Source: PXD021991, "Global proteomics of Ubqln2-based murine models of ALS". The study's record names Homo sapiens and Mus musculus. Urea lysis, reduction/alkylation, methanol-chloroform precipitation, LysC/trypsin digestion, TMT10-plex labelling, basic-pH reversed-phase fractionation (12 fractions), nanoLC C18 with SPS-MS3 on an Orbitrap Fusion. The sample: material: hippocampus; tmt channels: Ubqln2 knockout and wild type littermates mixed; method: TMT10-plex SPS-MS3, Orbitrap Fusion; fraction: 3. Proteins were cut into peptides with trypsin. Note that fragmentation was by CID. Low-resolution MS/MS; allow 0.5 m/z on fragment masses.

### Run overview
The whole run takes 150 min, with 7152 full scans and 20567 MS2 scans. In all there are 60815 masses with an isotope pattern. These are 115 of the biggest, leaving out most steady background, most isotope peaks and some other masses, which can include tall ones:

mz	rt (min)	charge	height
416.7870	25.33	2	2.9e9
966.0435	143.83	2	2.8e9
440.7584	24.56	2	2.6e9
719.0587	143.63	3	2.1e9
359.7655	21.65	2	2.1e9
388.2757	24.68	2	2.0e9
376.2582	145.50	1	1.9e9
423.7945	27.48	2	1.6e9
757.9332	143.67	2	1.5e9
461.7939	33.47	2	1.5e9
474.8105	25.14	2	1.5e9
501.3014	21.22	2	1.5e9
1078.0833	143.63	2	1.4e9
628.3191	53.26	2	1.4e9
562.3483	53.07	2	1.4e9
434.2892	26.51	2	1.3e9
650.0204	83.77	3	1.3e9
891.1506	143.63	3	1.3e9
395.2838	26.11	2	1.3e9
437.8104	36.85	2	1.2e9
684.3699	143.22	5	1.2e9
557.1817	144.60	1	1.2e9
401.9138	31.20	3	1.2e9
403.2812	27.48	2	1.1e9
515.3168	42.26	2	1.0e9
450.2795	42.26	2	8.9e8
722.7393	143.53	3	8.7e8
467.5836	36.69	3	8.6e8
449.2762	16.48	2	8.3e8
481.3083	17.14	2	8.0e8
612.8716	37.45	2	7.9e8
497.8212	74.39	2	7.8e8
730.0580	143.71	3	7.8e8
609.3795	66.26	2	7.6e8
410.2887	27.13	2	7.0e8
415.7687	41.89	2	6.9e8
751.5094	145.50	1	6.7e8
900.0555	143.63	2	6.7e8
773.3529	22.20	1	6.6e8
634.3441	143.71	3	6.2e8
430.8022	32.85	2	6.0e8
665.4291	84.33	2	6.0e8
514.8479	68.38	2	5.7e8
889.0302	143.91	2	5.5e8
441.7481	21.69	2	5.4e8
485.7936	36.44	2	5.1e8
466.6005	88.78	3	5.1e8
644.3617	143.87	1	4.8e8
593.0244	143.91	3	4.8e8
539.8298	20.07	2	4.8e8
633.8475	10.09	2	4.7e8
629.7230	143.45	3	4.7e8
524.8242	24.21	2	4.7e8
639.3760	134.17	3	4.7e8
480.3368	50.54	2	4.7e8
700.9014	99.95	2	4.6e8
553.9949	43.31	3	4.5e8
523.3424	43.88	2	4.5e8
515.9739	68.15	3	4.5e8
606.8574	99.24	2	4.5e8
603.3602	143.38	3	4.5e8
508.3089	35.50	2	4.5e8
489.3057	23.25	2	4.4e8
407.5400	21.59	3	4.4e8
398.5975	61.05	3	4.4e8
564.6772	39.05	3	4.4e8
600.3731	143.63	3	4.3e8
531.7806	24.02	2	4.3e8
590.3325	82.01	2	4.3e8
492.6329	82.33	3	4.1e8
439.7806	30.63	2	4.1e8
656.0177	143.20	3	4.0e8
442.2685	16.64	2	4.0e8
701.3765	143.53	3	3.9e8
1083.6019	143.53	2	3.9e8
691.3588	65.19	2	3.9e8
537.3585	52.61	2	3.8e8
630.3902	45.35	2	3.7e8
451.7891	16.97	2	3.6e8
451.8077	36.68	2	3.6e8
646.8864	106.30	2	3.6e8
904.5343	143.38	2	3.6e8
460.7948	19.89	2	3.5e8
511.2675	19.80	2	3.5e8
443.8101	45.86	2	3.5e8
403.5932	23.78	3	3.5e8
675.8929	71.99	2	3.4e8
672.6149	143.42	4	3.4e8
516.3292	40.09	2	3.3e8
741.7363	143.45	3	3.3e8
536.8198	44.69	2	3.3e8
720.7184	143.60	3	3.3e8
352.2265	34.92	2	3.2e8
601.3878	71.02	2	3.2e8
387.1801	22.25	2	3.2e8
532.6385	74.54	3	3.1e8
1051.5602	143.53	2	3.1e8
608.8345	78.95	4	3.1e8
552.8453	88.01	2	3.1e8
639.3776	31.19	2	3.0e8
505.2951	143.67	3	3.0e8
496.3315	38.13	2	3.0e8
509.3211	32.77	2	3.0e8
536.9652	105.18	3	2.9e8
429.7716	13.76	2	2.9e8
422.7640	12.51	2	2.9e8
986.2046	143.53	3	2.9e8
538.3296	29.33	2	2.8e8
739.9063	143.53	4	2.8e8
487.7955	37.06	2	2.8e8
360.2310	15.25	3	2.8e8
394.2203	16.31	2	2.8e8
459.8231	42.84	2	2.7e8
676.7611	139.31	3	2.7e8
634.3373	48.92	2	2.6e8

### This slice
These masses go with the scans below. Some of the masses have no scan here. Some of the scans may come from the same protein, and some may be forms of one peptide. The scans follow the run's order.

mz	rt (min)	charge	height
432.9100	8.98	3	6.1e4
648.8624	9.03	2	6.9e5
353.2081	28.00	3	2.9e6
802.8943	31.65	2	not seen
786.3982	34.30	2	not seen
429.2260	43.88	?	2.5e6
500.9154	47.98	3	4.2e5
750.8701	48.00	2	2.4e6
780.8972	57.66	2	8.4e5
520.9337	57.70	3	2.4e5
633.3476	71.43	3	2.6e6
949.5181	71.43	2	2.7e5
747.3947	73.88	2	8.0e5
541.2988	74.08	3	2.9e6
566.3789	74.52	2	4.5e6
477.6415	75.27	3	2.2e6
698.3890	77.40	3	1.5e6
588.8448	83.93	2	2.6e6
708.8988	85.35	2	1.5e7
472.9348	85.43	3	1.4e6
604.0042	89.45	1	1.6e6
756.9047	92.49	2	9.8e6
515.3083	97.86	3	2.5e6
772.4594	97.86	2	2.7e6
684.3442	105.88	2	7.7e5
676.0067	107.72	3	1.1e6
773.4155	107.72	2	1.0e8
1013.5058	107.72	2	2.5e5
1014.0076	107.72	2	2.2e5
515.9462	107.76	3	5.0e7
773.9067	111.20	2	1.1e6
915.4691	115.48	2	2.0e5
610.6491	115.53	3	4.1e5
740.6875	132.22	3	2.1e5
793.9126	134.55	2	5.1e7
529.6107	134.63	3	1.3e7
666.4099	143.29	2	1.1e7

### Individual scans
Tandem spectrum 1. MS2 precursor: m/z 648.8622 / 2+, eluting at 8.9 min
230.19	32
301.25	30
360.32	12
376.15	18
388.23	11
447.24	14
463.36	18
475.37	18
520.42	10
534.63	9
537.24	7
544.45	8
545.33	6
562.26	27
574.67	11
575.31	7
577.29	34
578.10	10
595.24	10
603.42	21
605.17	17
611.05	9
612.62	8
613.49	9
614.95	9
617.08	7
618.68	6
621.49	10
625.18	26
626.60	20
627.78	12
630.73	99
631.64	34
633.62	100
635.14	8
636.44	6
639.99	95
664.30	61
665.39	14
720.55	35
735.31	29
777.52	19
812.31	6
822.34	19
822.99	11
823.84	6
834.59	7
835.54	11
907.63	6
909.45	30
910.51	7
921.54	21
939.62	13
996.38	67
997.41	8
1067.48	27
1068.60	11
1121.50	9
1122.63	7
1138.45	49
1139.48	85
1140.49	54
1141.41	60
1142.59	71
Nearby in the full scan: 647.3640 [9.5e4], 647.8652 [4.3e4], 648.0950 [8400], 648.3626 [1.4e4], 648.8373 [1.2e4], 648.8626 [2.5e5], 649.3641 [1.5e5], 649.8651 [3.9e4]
Labelled peaks:
639.99 prec-H2O²⁺
996.38 y(9)
664.30 y(5)
720.55 b(6)
577.29 y(4)
301.25 b(1)
909.45 y(8)
735.31 y(6)
562.26 b(4)
921.54 b(9)
822.34 y(7)
777.52 b(7)
463.36 y(2)
376.15 y(1)
475.37 b(3)
665.39 y(5)+i
447.24 a(3)
360.32 a(2)
388.23 b(2)
578.10 y(4)+i
520.42 y(3)
544.45 b(4)-H2O
997.41 y(9)+i
834.59 b(8)
910.51 y(8)+i
Best match: [+229.1629]-ASSSASGGSK[+229.1629] (99%)
Protein: ATP-dependent RNA helicase SUPV3L1, mitochondrial (Supv3l1, Q80YD1)

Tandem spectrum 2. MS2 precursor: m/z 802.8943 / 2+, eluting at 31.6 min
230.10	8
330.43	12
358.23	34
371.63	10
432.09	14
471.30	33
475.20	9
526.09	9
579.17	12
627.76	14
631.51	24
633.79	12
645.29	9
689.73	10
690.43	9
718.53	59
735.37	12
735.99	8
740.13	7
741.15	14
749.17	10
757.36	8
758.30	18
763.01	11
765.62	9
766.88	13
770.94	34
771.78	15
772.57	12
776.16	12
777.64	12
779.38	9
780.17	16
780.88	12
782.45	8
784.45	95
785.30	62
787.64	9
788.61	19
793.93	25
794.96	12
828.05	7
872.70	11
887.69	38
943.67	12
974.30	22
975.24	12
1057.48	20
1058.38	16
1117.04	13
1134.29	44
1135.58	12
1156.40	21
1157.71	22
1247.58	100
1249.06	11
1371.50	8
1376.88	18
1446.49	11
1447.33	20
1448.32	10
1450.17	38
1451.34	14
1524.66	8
Labelled peaks:
1247.58 y(10)
718.53 b(4)
1134.29 y(9)
887.69 y(7)
358.23 b(1)
471.30 b(2)
793.93 prec-H2O²⁺
631.51 b(3)
974.30 y(8)
1156.40 b(8)
1057.48 b(7)
1058.38 b(7)+i
432.09 y(3)-NH3
975.24 y(8)+i
943.67 b(6)
645.29 y(5)-NH3
690.43 a(4)
Best match: [+229.1629]-QLC[+57.0215]SPQNVNC[+57.0215]R (90%)
Protein: Poly [ADP-ribose] polymerase tankyrase-1 (Tnks, Q6PFX9)

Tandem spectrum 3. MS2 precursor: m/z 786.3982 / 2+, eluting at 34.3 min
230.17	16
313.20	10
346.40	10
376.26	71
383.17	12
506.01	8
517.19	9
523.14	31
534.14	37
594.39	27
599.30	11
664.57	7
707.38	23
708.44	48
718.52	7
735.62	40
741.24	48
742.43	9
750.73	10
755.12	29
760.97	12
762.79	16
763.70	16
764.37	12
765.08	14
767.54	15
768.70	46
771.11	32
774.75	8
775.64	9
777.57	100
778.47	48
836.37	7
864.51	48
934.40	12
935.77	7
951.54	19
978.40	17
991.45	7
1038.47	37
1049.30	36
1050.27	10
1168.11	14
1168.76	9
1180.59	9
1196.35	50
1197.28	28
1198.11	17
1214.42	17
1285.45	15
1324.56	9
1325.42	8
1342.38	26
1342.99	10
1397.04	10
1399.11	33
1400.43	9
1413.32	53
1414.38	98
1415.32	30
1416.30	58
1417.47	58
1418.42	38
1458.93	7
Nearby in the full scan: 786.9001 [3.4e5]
Labelled peaks:
777.57 prec-H2O²⁺
376.26 y(1)
1196.35 b(9)
708.44 y(4)
864.51 b(6)
1038.47 y(7)
534.14 b(3)
1049.30 b(8)
523.14 y(2)
1197.28 b(9)+i
594.39 y(3)
951.54 y(6)
978.40 b(7)
1285.45 y(9)
934.40 y(6)-NH3
1050.27 b(8)+i
1180.59 y(8)-H2O
836.37 a(6)
Best match: [+229.1629]-GSC[+57.0215]SNENAFK[+229.1629] (99%)
Protein: 4-aminobutyrate aminotransferase, mitochondrial (Abat, P61922)

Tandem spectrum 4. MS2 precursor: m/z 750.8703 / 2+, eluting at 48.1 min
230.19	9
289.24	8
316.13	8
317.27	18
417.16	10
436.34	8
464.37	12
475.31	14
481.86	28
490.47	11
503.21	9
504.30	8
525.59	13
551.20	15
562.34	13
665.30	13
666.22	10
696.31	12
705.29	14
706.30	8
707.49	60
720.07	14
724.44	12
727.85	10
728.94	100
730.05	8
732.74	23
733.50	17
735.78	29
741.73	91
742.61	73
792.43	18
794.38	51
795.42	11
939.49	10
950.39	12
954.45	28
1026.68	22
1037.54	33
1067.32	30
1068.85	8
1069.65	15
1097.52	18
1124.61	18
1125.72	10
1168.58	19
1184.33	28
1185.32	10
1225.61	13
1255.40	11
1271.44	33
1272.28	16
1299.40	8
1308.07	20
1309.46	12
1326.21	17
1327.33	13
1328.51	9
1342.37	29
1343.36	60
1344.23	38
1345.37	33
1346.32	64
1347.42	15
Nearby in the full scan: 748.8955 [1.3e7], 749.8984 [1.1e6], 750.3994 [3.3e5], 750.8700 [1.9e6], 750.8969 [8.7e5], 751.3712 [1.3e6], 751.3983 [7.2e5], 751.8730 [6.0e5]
Labelled peaks:
741.73 prec-H2O²⁺
707.49 y(6)
794.38 b(5)
1037.54 y(9)
954.45 b(6)
317.27 b(1)
1124.61 b(8)
551.20 b(3)
1225.61 b(9)
665.30 b(4)
950.39 y(8)
464.37 b(2)
795.42 b(5)+i
1125.72 b(8)+i
289.24 a(1)
436.34 a(2)
Best match: [+229.1629]-SFSNEC[+57.0215]LGTTR (99%)
Protein: Peptidyl-glycine alpha-amidating monooxygenase (Pam, P97467)

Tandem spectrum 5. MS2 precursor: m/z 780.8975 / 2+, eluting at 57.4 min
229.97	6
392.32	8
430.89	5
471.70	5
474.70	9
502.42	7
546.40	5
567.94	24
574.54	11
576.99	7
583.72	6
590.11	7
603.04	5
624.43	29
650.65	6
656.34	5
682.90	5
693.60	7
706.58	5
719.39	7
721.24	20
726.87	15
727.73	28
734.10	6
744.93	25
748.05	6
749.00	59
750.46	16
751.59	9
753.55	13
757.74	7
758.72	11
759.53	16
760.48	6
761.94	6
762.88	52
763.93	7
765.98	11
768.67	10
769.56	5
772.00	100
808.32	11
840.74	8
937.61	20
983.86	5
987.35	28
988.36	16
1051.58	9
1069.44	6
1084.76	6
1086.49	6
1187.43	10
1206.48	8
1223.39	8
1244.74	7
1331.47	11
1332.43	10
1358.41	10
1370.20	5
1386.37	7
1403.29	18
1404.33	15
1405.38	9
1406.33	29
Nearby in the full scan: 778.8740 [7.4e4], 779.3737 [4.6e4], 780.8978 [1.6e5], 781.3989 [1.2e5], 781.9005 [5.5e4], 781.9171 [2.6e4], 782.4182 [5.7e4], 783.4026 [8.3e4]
Labelled peaks:
772.00 prec-H2O²⁺
624.43 y(5)
987.35 y(8)
937.61 b(7)
721.24 b(5)
988.36 y(8)+i
753.55 y(6)
574.54 b(4)
808.32 b(6)
1187.43 y(10)
1051.58 b(8)
1223.39 b(10)
392.32 y(3)-NH3
1206.48 b(10)-NH3
1244.74 y(11)
693.60 a(5)
1086.49 y(9)
1069.44 y(9)-NH3
546.40 a(4)
Best match: [+229.1629]-SGTVFSENTAYR (99%)
Protein: Ethanolamine-phosphate phospho-lyase (Etnppl, Q8BWU8)

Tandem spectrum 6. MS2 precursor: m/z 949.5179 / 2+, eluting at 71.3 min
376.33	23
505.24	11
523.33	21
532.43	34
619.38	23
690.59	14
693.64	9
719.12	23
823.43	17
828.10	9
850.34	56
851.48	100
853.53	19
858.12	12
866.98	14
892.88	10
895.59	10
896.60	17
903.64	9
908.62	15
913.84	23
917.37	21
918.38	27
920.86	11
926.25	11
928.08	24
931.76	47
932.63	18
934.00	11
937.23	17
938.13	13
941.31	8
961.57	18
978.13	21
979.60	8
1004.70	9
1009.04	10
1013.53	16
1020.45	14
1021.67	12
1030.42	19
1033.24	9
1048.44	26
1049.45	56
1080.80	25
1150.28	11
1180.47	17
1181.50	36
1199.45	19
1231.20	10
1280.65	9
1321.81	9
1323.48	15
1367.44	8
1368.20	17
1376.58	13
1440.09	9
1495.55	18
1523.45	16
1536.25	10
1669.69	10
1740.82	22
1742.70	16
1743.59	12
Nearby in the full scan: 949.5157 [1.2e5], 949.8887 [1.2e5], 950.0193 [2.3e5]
Labelled peaks:
850.34 y(5)
532.43 b(4)
1048.44 b(9)
376.33 y(1) or a(2)
619.38 b(5)
523.33 y(2)
1030.42 b(9)-H2O
1180.47 y(8)
505.24 y(2)-H2O
Best match: [+229.1629]-SSGASVTTQPTEFK[+229.1629] (99%)
Protein: Polymerase delta-interacting protein 3 (Poldip3, Q8BG81)

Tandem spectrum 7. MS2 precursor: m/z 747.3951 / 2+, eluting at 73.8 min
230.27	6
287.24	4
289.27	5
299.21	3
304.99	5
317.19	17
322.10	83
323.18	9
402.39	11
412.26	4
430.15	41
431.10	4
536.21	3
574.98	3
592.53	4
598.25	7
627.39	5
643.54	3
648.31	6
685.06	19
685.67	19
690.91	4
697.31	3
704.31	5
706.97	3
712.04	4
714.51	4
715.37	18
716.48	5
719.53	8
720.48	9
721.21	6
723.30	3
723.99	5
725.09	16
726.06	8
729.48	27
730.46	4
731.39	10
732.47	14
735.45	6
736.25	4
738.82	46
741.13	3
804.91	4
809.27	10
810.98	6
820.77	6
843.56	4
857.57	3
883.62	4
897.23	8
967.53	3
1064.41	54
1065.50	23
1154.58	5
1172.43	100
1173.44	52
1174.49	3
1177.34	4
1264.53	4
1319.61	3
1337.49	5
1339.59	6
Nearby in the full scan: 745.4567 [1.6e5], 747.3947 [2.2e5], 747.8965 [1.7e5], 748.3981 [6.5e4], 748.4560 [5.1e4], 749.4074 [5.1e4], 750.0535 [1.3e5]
Labelled peaks:
1172.43 b(10)
322.10 y(2)
1064.41 y(10)
1173.44 b(10)+i
430.15 b(2)
1065.50 y(10)+i
317.19 b(1)
809.27 y(7)
598.25 b(4)
304.99 y(2)-NH3
1154.58 b(10)-H2O
412.26 b(2)-H2O
431.10 b(2)+i
1319.61 b(11)
Best match: [+229.1629]-SLPASPSTSDFR (99%)
Protein: Afadin- and alpha-actinin-binding protein (Ssx2ip, Q8VC66)

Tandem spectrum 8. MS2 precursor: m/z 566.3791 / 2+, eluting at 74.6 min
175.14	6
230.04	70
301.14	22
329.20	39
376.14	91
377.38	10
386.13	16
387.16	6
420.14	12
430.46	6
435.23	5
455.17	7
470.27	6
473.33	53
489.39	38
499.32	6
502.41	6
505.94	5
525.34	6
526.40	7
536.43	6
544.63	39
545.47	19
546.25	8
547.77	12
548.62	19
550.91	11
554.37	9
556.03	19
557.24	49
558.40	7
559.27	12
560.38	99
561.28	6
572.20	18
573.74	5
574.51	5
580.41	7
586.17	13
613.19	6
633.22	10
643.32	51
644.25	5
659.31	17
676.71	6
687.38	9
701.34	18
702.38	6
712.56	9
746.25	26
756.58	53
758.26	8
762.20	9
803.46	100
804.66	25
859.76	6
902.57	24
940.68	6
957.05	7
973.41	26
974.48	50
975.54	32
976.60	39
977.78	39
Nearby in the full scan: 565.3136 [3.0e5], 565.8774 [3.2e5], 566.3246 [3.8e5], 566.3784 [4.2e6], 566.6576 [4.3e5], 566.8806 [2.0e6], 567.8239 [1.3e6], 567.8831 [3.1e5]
Labelled peaks:
803.46 y(6)
560.38 y(3)
376.14 y(1)
473.33 b(3)
756.58 b(6)
643.32 b(5)
557.24 prec-H2O²⁺
329.20 b(1)
489.39 y(2)
746.25 y(5)
301.14 a(1)
572.20 b(4)
659.31 y(4)
386.13 b(2)
554.37 b(4)-H2O
455.17 b(3)-H2O
387.16 b(2)+i
561.28 y(3)+i
644.25 b(5)+i
Best match: [+229.1629]-VGSVAIK[+229.1629] (99%)
Protein: Sphingomyelin phosphodiesterase (Smpd1, Q04519)

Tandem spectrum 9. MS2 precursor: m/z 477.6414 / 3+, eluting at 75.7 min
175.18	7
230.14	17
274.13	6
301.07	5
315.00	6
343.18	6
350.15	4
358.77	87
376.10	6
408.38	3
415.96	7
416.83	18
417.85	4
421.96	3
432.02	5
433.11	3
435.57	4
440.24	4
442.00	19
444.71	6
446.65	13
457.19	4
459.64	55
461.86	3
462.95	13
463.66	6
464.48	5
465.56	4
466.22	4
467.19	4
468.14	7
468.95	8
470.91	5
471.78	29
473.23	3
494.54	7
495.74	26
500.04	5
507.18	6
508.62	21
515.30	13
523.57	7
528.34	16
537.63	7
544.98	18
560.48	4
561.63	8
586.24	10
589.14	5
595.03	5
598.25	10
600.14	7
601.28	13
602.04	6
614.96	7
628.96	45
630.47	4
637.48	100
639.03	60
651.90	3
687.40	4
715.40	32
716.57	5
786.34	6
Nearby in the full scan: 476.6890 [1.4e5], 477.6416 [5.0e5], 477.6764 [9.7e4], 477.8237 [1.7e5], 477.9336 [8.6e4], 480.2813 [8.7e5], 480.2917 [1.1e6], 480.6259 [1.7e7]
Labelled peaks:
358.77 y(4)²⁺
459.64 y(6)²⁺
715.40 b(5)
544.98 y(8)²⁺
528.34 b(8)²⁺
462.95 b(7)-H2O²⁺
343.18 b(1)
786.34 b(6)
Best match: [+229.1629]-IGLSDARLK[+229.1629] (99%)
Protein: Polymerase delta-interacting protein 3 (Poldip3, Q8BG81)

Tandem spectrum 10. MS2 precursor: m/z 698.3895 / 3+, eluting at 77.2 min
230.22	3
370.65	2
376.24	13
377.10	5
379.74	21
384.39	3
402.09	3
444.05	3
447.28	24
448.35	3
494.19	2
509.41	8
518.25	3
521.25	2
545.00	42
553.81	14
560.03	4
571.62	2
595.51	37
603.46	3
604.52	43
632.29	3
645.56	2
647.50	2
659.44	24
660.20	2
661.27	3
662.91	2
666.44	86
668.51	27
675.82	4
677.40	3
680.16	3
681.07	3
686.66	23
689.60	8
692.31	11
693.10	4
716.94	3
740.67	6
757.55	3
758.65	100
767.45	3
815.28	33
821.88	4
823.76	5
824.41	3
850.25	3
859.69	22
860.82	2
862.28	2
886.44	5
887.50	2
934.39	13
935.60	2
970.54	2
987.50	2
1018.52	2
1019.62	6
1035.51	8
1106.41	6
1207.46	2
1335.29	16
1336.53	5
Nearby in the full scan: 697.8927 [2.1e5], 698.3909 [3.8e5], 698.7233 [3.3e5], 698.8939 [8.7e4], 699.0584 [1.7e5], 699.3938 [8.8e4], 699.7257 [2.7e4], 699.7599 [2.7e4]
Labelled peaks:
758.65 y(5) or b(13)-H2O²⁺
604.52 b(10)²⁺
545.00 b(9)-H2O²⁺
595.51 b(10)-H2O²⁺
815.28 b(14)-H2O²⁺ or y(14)-H2O²⁺
668.51 b(11)²⁺
447.28 y(2)
659.44 b(11)-H2O²⁺
859.69 b(15)²⁺
379.74 y(5)²⁺
553.81 b(9)²⁺
376.24 y(1)
934.39 b(7)
692.31 prec-H2O³⁺
1035.51 b(8)
1106.41 b(9)
886.44 y(6)
767.45 b(13)²⁺
716.94 b(12)²⁺
518.25 b(8)²⁺
661.27 y(4)
448.35 y(2)+i
887.50 y(6)+i
1207.46 b(10)
987.50 y(7)
Best match: [+229.1629]-SESNSSITATQPTLAK[+229.1629] (99%)
Protein: Dystonin (Dst, Q91ZU6)

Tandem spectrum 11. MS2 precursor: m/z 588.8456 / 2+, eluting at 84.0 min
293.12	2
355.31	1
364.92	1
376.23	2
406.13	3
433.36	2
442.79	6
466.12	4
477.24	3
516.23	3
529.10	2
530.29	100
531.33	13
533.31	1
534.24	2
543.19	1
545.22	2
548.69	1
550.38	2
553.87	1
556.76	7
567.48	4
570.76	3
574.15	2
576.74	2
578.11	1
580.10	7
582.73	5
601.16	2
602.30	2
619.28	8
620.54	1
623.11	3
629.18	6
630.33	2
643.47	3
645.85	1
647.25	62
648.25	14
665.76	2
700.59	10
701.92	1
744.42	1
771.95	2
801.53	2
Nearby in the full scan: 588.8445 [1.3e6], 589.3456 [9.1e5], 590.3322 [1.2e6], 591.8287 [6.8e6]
Labelled peaks:
530.29 y(3)
647.25 b(6)
648.25 b(6)+i
531.33 y(3)+i
700.59 y(5)
619.28 a(6)
442.79 y(7)²⁺
629.18 b(6)-H2O
477.24 b(4)
406.13 b(3)
643.47 y(4)
516.23 b(5)-H2O
534.24 b(5)
630.33 b(6)-H2O+i
Best match: YELAGLPGK[+229.1629] (99%)
Protein: Metabotropic glycine receptor (Gpr158, Q8C419)

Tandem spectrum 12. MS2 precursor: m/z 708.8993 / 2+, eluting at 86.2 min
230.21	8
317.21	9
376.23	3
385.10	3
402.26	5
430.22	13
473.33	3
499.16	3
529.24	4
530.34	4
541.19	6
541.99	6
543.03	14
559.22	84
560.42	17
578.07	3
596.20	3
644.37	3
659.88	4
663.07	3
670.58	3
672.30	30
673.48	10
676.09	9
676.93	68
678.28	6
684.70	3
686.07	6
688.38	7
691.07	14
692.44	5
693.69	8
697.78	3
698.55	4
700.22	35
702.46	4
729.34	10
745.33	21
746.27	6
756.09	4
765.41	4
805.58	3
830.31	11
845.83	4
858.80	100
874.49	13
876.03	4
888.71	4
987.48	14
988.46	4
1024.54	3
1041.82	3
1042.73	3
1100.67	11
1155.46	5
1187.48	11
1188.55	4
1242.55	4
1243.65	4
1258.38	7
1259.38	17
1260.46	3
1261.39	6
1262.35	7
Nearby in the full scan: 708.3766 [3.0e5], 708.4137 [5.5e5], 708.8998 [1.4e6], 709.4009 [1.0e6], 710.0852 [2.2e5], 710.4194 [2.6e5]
Labelled peaks:
559.22 y(5)
700.22 prec-H2O²⁺
672.30 b(4)
745.33 y(7)
987.48 y(9)
874.49 y(8)
430.22 b(2)
1100.67 y(10)
673.48 b(4)+i
729.34 b(5)
317.21 b(1)
688.38 y(6)
541.19 y(5)-H2O
746.27 y(7)+i
1155.46 b(9)
402.26 a(2)
988.46 y(9)+i
1242.55 b(10)
1024.54 b(8)-H2O
644.37 a(4)
Best match: [+229.1629]-SLLEGEPSISR (99%)
Protein: Metabotropic glycine receptor (Gpr158, Q8C419)

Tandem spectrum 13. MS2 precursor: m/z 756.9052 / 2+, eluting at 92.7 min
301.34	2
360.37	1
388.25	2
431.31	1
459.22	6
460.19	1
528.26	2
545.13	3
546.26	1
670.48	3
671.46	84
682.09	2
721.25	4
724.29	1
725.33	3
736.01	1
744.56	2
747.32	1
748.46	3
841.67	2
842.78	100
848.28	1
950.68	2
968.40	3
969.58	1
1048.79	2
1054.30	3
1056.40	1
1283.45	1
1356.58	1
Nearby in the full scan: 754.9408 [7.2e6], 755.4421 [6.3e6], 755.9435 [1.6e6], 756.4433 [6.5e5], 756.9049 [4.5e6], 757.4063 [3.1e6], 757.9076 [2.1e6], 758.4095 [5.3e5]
Labelled peaks:
842.78 y(7)
671.46 b(5)
459.22 b(3)
545.13 y(4)
968.40 b(8)
1054.30 y(9)
950.68 b(8)-H2O
388.25 b(2)
460.19 b(3)+i
969.58 b(8)+i
546.26 y(4)+i
Best match: [+229.1629]-ASAPDPSIPWSR (90%)
Protein: Metabotropic glycine receptor (Gpr158, Q8C419)

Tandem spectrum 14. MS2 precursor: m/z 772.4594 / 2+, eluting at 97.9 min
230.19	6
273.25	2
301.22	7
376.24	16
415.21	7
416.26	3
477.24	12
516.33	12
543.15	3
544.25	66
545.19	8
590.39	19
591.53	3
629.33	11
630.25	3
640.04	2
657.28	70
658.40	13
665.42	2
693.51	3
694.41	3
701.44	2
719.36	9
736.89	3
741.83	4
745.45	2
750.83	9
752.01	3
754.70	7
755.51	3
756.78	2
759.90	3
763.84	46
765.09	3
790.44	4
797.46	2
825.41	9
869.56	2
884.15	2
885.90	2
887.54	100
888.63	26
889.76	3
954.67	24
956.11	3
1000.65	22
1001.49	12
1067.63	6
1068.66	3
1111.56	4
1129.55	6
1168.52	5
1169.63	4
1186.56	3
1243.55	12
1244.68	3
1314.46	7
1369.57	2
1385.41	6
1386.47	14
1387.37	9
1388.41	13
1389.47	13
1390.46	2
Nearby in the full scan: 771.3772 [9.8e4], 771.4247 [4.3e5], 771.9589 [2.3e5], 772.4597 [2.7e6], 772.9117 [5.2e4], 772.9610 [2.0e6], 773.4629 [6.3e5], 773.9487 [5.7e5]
Labelled peaks:
887.54 y(6)
657.28 b(4)
544.25 b(3)
763.84 prec-H2O²⁺
888.63 y(6)+i
954.67 b(7)
1000.65 y(7)
590.39 y(3)
376.24 y(1)
658.40 b(4)+i
1243.55 y(9)
477.24 y(2)
516.33 a(3)
1001.49 y(7)+i
629.33 a(4)
719.36 y(4)
825.41 b(6)
545.19 b(3)+i
415.21 b(2)
301.22 b(1)
1067.63 b(8)
1129.55 y(8)
1168.52 b(9)
1111.56 y(8)-H2O
1169.63 b(9)+i
790.44 y(5)
1068.66 b(8)+i
1244.68 y(9)+i
591.53 y(3)+i
416.26 b(2)+i
869.56 y(6)-H2O
273.25 a(1)
797.46 a(6)
701.44 y(4)-H2O
Best match: [+229.1629]-ANELPAELTK[+229.1629] (99%)
Protein: Ankyrin repeat domain-containing protein 29 (ANKRD29, Q8N6D5, Homo sapiens)

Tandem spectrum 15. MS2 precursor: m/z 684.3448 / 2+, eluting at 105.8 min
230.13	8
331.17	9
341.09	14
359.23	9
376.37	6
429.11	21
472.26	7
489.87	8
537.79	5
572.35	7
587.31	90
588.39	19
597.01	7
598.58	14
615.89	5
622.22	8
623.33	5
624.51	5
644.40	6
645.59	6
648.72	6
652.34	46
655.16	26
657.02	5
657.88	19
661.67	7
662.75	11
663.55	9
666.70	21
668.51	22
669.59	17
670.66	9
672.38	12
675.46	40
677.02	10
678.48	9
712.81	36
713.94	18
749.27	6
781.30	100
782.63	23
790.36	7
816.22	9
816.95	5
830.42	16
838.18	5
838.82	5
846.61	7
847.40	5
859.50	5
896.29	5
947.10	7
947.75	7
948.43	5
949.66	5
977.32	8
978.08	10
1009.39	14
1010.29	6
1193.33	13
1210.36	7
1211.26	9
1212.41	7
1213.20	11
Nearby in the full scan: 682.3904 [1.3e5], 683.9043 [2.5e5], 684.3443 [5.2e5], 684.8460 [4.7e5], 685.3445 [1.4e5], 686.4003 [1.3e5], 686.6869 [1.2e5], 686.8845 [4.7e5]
Labelled peaks:
781.30 y(6)
587.31 b(3)
675.46 prec-H2O²⁺
588.39 b(3)+i
830.42 b(5)
1009.39 y(8)
359.23 b(1)
331.17 a(1)
977.32 b(6)
472.26 b(2)
644.40 b(4)
1010.29 y(8)+i
896.29 y(7)
Best match: [+229.1629]-EIDGWFSER (99%)
Protein: Zinc fingers and homeoboxes protein 3 (Zhx3, Q8C0Q2)

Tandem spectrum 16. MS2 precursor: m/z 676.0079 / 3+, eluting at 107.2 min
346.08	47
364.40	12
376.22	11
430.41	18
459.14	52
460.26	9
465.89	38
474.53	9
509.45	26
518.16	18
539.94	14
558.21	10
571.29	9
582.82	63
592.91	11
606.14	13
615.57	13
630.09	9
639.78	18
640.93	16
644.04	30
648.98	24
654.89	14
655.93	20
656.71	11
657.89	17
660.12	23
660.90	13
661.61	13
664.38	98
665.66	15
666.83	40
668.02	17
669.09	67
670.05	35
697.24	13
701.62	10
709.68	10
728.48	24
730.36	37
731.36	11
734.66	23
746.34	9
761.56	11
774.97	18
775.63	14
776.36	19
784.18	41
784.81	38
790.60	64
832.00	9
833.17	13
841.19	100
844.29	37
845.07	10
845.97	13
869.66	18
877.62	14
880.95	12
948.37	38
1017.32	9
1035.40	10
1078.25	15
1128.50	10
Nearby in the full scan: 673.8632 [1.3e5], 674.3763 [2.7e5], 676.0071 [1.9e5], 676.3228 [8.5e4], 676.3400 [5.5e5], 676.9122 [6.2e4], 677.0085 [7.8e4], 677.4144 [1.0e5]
Labelled peaks:
841.19 b(15)²⁺
582.82 b(10)-H2O²⁺
459.14 y(4)
346.08 y(3)
784.18 b(14)²⁺
948.37 b(8)
730.36 y(7)
844.29 y(8)
648.98 b(11)²⁺
734.66 b(13)²⁺
518.16 b(9)²⁺
539.94 y(10)²⁺
606.14 b(4)
731.36 y(7)+i
376.22 a(2)
1035.40 b(9)
558.21 y(5)
832.00 b(15)-H2O²⁺
460.26 y(4)+i
Best match: [+229.1629]-SSSDALSASFNGDVLGNR (99%)
Protein: Rho GTPase-activating protein 32 (Arhgap32, Q811P8)

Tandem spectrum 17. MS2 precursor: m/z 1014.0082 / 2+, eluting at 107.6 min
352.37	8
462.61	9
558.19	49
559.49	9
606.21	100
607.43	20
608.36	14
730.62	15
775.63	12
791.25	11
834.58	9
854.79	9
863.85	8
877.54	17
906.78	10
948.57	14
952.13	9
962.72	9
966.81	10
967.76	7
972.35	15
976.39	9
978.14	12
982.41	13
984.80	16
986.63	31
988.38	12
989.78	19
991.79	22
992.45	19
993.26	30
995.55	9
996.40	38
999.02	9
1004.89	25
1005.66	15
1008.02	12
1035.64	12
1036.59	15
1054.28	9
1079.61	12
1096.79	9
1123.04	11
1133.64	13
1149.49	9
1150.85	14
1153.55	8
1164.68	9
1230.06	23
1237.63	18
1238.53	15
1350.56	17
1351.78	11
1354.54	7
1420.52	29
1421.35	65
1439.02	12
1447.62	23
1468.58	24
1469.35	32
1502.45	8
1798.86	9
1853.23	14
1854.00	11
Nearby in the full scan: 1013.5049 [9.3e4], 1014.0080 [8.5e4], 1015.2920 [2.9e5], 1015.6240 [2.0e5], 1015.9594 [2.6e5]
Labelled peaks:
606.21 b(4)
1421.35 y(14)
558.19 y(5)
1469.35 b(13)
1004.89 prec-H2O²⁺
992.45 y(9)
1237.63 y(12)
1350.56 y(13)
877.54 b(7)
1238.53 y(12)+i
948.57 b(8)
1035.64 b(9)
1079.61 y(10)
1354.54 b(12)
Best match: [+229.1629]-SSSDALSASFN[+0.9840]GDVLGNR (50%); or [+229.1629]-SSSDALSASFNGDVLGNR picked at isotope +1 (10%)
A deamidated peptide is hard to tell from a heavier isotope of the unmodified one.
Protein: Rho GTPase-activating protein 32 (Arhgap32, Q811P8), if the peptide is right

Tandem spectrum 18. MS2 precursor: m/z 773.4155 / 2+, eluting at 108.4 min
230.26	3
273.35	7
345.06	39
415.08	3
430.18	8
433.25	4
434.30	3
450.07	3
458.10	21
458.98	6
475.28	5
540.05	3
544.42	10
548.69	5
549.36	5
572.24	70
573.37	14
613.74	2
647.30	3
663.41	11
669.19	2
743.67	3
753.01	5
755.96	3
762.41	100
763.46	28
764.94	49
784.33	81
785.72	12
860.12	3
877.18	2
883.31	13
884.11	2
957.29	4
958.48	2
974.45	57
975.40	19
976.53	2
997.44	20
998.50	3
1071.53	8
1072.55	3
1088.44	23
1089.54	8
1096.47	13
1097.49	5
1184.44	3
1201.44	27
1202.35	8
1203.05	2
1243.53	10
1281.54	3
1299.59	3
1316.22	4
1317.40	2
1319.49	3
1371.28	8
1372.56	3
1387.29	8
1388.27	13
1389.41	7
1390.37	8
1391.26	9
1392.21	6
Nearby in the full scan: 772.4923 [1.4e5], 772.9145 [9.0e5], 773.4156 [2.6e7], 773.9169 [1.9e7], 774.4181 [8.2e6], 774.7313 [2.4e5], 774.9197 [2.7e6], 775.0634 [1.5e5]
Labelled peaks:
762.41 y(6)
784.33 b(5)
572.24 b(3)
974.45 y(8)
345.06 b(1)
763.46 y(6)+i
1201.44 y(10)
1088.44 y(9)
458.10 b(2)
997.44 b(7)
975.40 y(8)+i
573.37 b(3)+i
883.31 b(6)
1096.47 b(8)
663.41 y(5)
1243.53 b(9)
430.18 a(2)
1202.35 y(10)+i
1089.54 y(9)+i
458.98 b(2)+i
1097.49 b(8)+i
957.29 y(8)-NH3
450.07 y(3)
998.50 b(7)+i
1184.44 y(10)-NH3
958.48 y(8)-NH3+i
669.19 b(4)
Best match: [+229.1629]-DLNPDVNVFQR (99%)
Protein: V-type proton ATPase 116 kDa subunit a 1 (Atp6v0a1, Q9Z1G4)

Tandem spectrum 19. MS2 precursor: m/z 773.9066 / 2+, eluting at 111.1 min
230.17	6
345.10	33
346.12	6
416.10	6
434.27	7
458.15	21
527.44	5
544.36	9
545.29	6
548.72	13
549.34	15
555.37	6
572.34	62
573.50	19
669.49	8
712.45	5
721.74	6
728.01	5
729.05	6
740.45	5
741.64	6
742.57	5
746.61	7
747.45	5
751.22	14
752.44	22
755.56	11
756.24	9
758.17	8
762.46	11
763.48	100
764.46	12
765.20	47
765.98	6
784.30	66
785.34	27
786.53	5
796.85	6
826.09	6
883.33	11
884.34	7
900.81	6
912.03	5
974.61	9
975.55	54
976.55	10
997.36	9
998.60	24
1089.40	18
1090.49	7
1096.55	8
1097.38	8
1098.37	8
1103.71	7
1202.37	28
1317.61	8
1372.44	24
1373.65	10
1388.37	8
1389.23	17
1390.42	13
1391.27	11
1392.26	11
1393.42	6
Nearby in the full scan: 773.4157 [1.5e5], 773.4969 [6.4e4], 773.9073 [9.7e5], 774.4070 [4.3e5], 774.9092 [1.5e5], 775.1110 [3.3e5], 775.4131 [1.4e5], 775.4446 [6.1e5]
Against scan 18, this peptide measures about 0.98 Da heavier. The peaks in common include scan 18's b(1), b(2), b(3), b(4), b(5) and b(6).
Labelled peaks:
763.48 y(6)
784.30 b(5)
572.34 b(3)
975.55 y(8)
765.20 prec-H2O²⁺
345.10 b(1)
1202.37 y(10)
785.34 b(5)+i
998.60 b(7)
1372.44 b(10)
458.15 b(2)
573.50 b(3)+i
1089.40 y(9)
549.34 y(4)
764.46 y(6)+i
883.33 b(6)
976.55 y(8)+i
756.24 a(5)
544.36 a(3)
669.49 b(4)
1090.49 y(9)+i
884.34 b(6)+i
555.37 b(3)-NH3
Best match: [+229.1629]-DLNPDVN[+0.9840]VFQR (70%); or [+229.1629]-DLNPDVNVFQ[+0.9840]R (25%)
The site of the modification is ambiguous.
Protein: V-type proton ATPase 116 kDa subunit a 1 (Atp6v0a1, Q9Z1G4)

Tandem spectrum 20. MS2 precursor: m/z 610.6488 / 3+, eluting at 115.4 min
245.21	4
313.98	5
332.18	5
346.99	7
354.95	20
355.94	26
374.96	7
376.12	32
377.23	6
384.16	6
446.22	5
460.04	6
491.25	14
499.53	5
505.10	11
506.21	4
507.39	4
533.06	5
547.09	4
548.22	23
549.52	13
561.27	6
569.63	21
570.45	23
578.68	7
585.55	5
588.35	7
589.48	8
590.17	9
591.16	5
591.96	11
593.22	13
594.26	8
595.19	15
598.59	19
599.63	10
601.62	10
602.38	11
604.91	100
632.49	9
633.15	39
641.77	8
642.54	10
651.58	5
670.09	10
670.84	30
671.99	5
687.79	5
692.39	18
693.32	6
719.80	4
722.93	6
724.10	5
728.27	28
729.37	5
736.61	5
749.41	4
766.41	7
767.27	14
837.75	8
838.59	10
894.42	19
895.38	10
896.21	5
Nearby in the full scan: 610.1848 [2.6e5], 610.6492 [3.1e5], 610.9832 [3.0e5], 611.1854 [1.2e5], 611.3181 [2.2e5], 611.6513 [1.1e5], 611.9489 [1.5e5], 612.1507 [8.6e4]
Labelled peaks:
604.91 prec-H2O³⁺
633.15 b(9)-H2O²⁺
376.12 y(1)
728.27 b(11)²⁺
548.22 y(3)
569.63 b(7)²⁺
894.42 b(5)
692.39 y(5)
491.25 y(2)
505.10 b(6)²⁺
895.38 b(5)+i
589.48 y(9)²⁺
641.77 b(9)²⁺
766.41 b(4)
693.32 y(5)+i
Best match: [+229.1629]-FEFIQDESGGDK[+229.1629] (99%)
Protein: Lactadherin (Mfge8, P21956)

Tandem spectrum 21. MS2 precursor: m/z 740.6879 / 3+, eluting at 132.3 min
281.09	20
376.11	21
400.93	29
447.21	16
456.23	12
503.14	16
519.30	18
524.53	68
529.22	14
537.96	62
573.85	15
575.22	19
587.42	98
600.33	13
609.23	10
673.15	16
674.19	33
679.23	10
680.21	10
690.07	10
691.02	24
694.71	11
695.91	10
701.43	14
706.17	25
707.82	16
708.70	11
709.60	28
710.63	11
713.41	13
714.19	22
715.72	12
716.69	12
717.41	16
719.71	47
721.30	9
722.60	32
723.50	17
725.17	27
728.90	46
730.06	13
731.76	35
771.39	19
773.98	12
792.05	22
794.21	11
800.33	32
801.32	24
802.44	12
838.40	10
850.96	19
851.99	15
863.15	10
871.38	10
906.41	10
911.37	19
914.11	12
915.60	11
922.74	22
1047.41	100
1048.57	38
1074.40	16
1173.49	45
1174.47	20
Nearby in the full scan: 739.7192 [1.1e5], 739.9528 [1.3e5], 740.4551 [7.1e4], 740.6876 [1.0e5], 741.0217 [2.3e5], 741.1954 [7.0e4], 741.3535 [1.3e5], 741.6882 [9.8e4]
Labelled peaks:
1047.41 y(9)
587.42 b(9)²⁺
524.53 y(9)²⁺
1173.49 b(9)
1048.57 y(9)+i
691.02 y(12)²⁺
1174.47 b(9)+i
771.39 b(13)²⁺
911.37 b(7)
519.30 b(3) or y(4)
1074.40 b(8)
573.85 y(10)²⁺
679.23 y(5)
863.15 y(7)
Best match: [+229.1629]-GMTFSSAYVPSALC[+57.0215]C[+57.0215]PSR (90%)
Protein: N-acetylglucosamine-6-sulfatase (Gns, Q8BFR4)

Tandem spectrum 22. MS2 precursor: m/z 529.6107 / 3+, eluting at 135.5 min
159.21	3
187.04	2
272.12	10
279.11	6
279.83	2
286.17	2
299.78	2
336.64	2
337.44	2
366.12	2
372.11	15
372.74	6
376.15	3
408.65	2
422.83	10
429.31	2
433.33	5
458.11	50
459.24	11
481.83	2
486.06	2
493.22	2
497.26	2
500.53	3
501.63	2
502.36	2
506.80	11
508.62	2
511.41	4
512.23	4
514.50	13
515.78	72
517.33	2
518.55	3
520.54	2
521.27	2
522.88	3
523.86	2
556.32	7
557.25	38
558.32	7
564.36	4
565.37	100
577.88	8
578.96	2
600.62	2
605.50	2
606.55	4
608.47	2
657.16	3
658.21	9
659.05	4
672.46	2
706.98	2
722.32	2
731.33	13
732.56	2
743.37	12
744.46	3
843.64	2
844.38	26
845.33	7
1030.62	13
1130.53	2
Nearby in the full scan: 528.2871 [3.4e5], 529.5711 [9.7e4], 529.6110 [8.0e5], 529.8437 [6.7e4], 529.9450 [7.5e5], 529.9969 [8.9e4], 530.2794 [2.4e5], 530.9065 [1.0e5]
Labelled peaks:
565.37 b(7)²⁺
515.78 b(6)²⁺
458.11 y(3)
557.25 y(4)
844.38 b(5)
372.11 y(5)²⁺
1030.62 b(6)
731.33 b(4)
743.37 y(5)
506.80 b(6)-H2O²⁺
272.12 y(2)
422.83 b(5)²⁺
658.21 b(8)²⁺
556.32 b(7)-H2O²⁺
845.33 b(5)+i
558.32 y(4)+i
279.11 y(4)²⁺
744.46 y(5)+i
706.98 b(9)²⁺
Best match: [+229.1629]-EQEDLWVWPR (99%)
Protein: Brevican core protein (Bcan, Q61361)

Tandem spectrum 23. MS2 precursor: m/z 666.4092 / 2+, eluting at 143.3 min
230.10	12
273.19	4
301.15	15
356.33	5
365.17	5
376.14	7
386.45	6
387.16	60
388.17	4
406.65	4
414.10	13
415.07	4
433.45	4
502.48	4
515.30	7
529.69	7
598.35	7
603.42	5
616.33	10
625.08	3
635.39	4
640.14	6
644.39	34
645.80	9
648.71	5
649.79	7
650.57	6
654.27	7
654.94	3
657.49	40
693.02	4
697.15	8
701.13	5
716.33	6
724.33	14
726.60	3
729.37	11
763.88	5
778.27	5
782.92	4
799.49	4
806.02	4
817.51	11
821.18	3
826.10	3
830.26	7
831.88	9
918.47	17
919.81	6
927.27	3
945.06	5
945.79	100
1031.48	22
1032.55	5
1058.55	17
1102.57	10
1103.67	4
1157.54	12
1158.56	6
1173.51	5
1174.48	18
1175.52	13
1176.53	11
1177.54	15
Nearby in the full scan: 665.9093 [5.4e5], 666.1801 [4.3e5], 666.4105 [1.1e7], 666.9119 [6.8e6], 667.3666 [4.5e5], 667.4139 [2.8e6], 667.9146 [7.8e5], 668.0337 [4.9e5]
Labelled peaks:
387.16 y(3)
657.49 prec-H2O²⁺
1031.48 y(9)
1058.55 b(8)
918.47 y(8)
301.15 b(1)
414.10 b(2)
1157.54 b(9)
817.51 y(7)
729.37 b(5)
616.33 b(4)
515.30 b(3)
598.35 b(4)-H2O
716.33 y(6)
1158.56 b(9)+i
603.42 y(5)
1032.55 y(9)+i
388.17 y(3)+i
799.49 y(7)-H2O
273.19 a(1)
415.07 b(2)+i
Best match: [+229.1629]-ALTTITDLVR (99%)
Protein: Sphingomyelin phosphodiesterase (Smpd1, Q04519)

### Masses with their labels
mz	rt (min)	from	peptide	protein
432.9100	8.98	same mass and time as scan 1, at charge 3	[+229.1629]-ASSSASGGSK[+229.1629]	Supv3l1
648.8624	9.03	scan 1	[+229.1629]-ASSSASGGSK[+229.1629]	Supv3l1
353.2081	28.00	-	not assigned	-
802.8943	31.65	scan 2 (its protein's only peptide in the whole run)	[+229.1629]-QLC[+57.0215]SPQNVNC[+57.0215]R	Tnks (rests on one peptide)
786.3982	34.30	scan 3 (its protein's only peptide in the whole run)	[+229.1629]-GSC[+57.0215]SNENAFK[+229.1629]	Abat (rests on one peptide)
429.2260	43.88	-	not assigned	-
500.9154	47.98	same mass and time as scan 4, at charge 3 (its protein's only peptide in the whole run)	[+229.1629]-SFSNEC[+57.0215]LGTTR	Pam (rests on one peptide)
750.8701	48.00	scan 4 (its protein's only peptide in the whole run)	[+229.1629]-SFSNEC[+57.0215]LGTTR	Pam (rests on one peptide)
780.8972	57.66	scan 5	[+229.1629]-SGTVFSENTAYR	Etnppl
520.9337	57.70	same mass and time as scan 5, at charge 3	[+229.1629]-SGTVFSENTAYR	Etnppl
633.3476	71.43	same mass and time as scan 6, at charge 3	[+229.1629]-SSGASVTTQPTEFK[+229.1629]	Poldip3
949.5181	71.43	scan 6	[+229.1629]-SSGASVTTQPTEFK[+229.1629]	Poldip3
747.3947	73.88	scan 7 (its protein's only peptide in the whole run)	[+229.1629]-SLPASPSTSDFR	Ssx2ip (rests on one peptide)
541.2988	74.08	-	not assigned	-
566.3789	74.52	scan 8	[+229.1629]-VGSVAIK[+229.1629]	Smpd1
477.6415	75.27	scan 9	[+229.1629]-IGLSDARLK[+229.1629]	Poldip3
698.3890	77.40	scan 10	[+229.1629]-SESNSSITATQPTLAK[+229.1629]	Dst
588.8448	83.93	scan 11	YELAGLPGK[+229.1629]	Gpr158
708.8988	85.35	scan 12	[+229.1629]-SLLEGEPSISR	Gpr158
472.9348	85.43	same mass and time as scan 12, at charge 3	[+229.1629]-SLLEGEPSISR	Gpr158
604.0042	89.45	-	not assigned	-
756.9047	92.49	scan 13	[+229.1629]-ASAPDPSIPWSR	Gpr158
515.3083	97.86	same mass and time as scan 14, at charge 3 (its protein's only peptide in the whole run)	[+229.1629]-ANELPAELTK[+229.1629]	ANKRD29 (rests on one peptide)
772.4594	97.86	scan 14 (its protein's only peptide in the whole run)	[+229.1629]-ANELPAELTK[+229.1629]	ANKRD29 (rests on one peptide)
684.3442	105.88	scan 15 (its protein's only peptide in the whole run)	[+229.1629]-EIDGWFSER	Zhx3 (rests on one peptide)
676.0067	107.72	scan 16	[+229.1629]-SSSDALSASFNGDVLGNR	Arhgap32
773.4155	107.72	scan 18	[+229.1629]-DLNPDVNVFQR	Atp6v0a1
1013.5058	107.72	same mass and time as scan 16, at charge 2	[+229.1629]-SSSDALSASFNGDVLGNR	Arhgap32
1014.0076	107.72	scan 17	[+229.1629]-SSSDALSASFN[+0.9840]GDVLGNR (only a guess)	Arhgap32, if the peptide is right
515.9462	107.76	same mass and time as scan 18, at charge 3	[+229.1629]-DLNPDVNVFQR	Atp6v0a1
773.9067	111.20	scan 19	[+229.1629]-DLNPDVN[+0.9840]VFQR (site uncertain)	Atp6v0a1
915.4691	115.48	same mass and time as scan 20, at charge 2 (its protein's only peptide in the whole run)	[+229.1629]-FEFIQDESGGDK[+229.1629]	Mfge8 (rests on one peptide)
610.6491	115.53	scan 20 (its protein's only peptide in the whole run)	[+229.1629]-FEFIQDESGGDK[+229.1629]	Mfge8 (rests on one peptide)
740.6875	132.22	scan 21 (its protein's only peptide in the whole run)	[+229.1629]-GMTFSSAYVPSALC[+57.0215]C[+57.0215]PSR	Gns (rests on one peptide)
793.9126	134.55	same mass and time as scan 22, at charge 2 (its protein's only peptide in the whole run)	[+229.1629]-EQEDLWVWPR	Bcan (rests on one peptide)
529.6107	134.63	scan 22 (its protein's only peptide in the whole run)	[+229.1629]-EQEDLWVWPR	Bcan (rests on one peptide)
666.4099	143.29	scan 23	[+229.1629]-ALTTITDLVR	Smpd1

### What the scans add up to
- Scans 6 and 9: 2 peptides of Polymerase delta-interacting protein 3 (Poldip3, Q8BG81). These scans cover residues 60-68 and 404-417 of its 420 residues.
- Scans 8 and 23: 2 peptides of Sphingomyelin phosphodiesterase (Smpd1, Q04519). These scans cover residues 110-116 and 293-302 of its 627 residues.
- Scans 11, 12 and 13: 3 peptides of Metabotropic glycine receptor (Gpr158, Q8C419). These scans cover residues 52-63, 103-111 and 163-173 of its 1200 residues.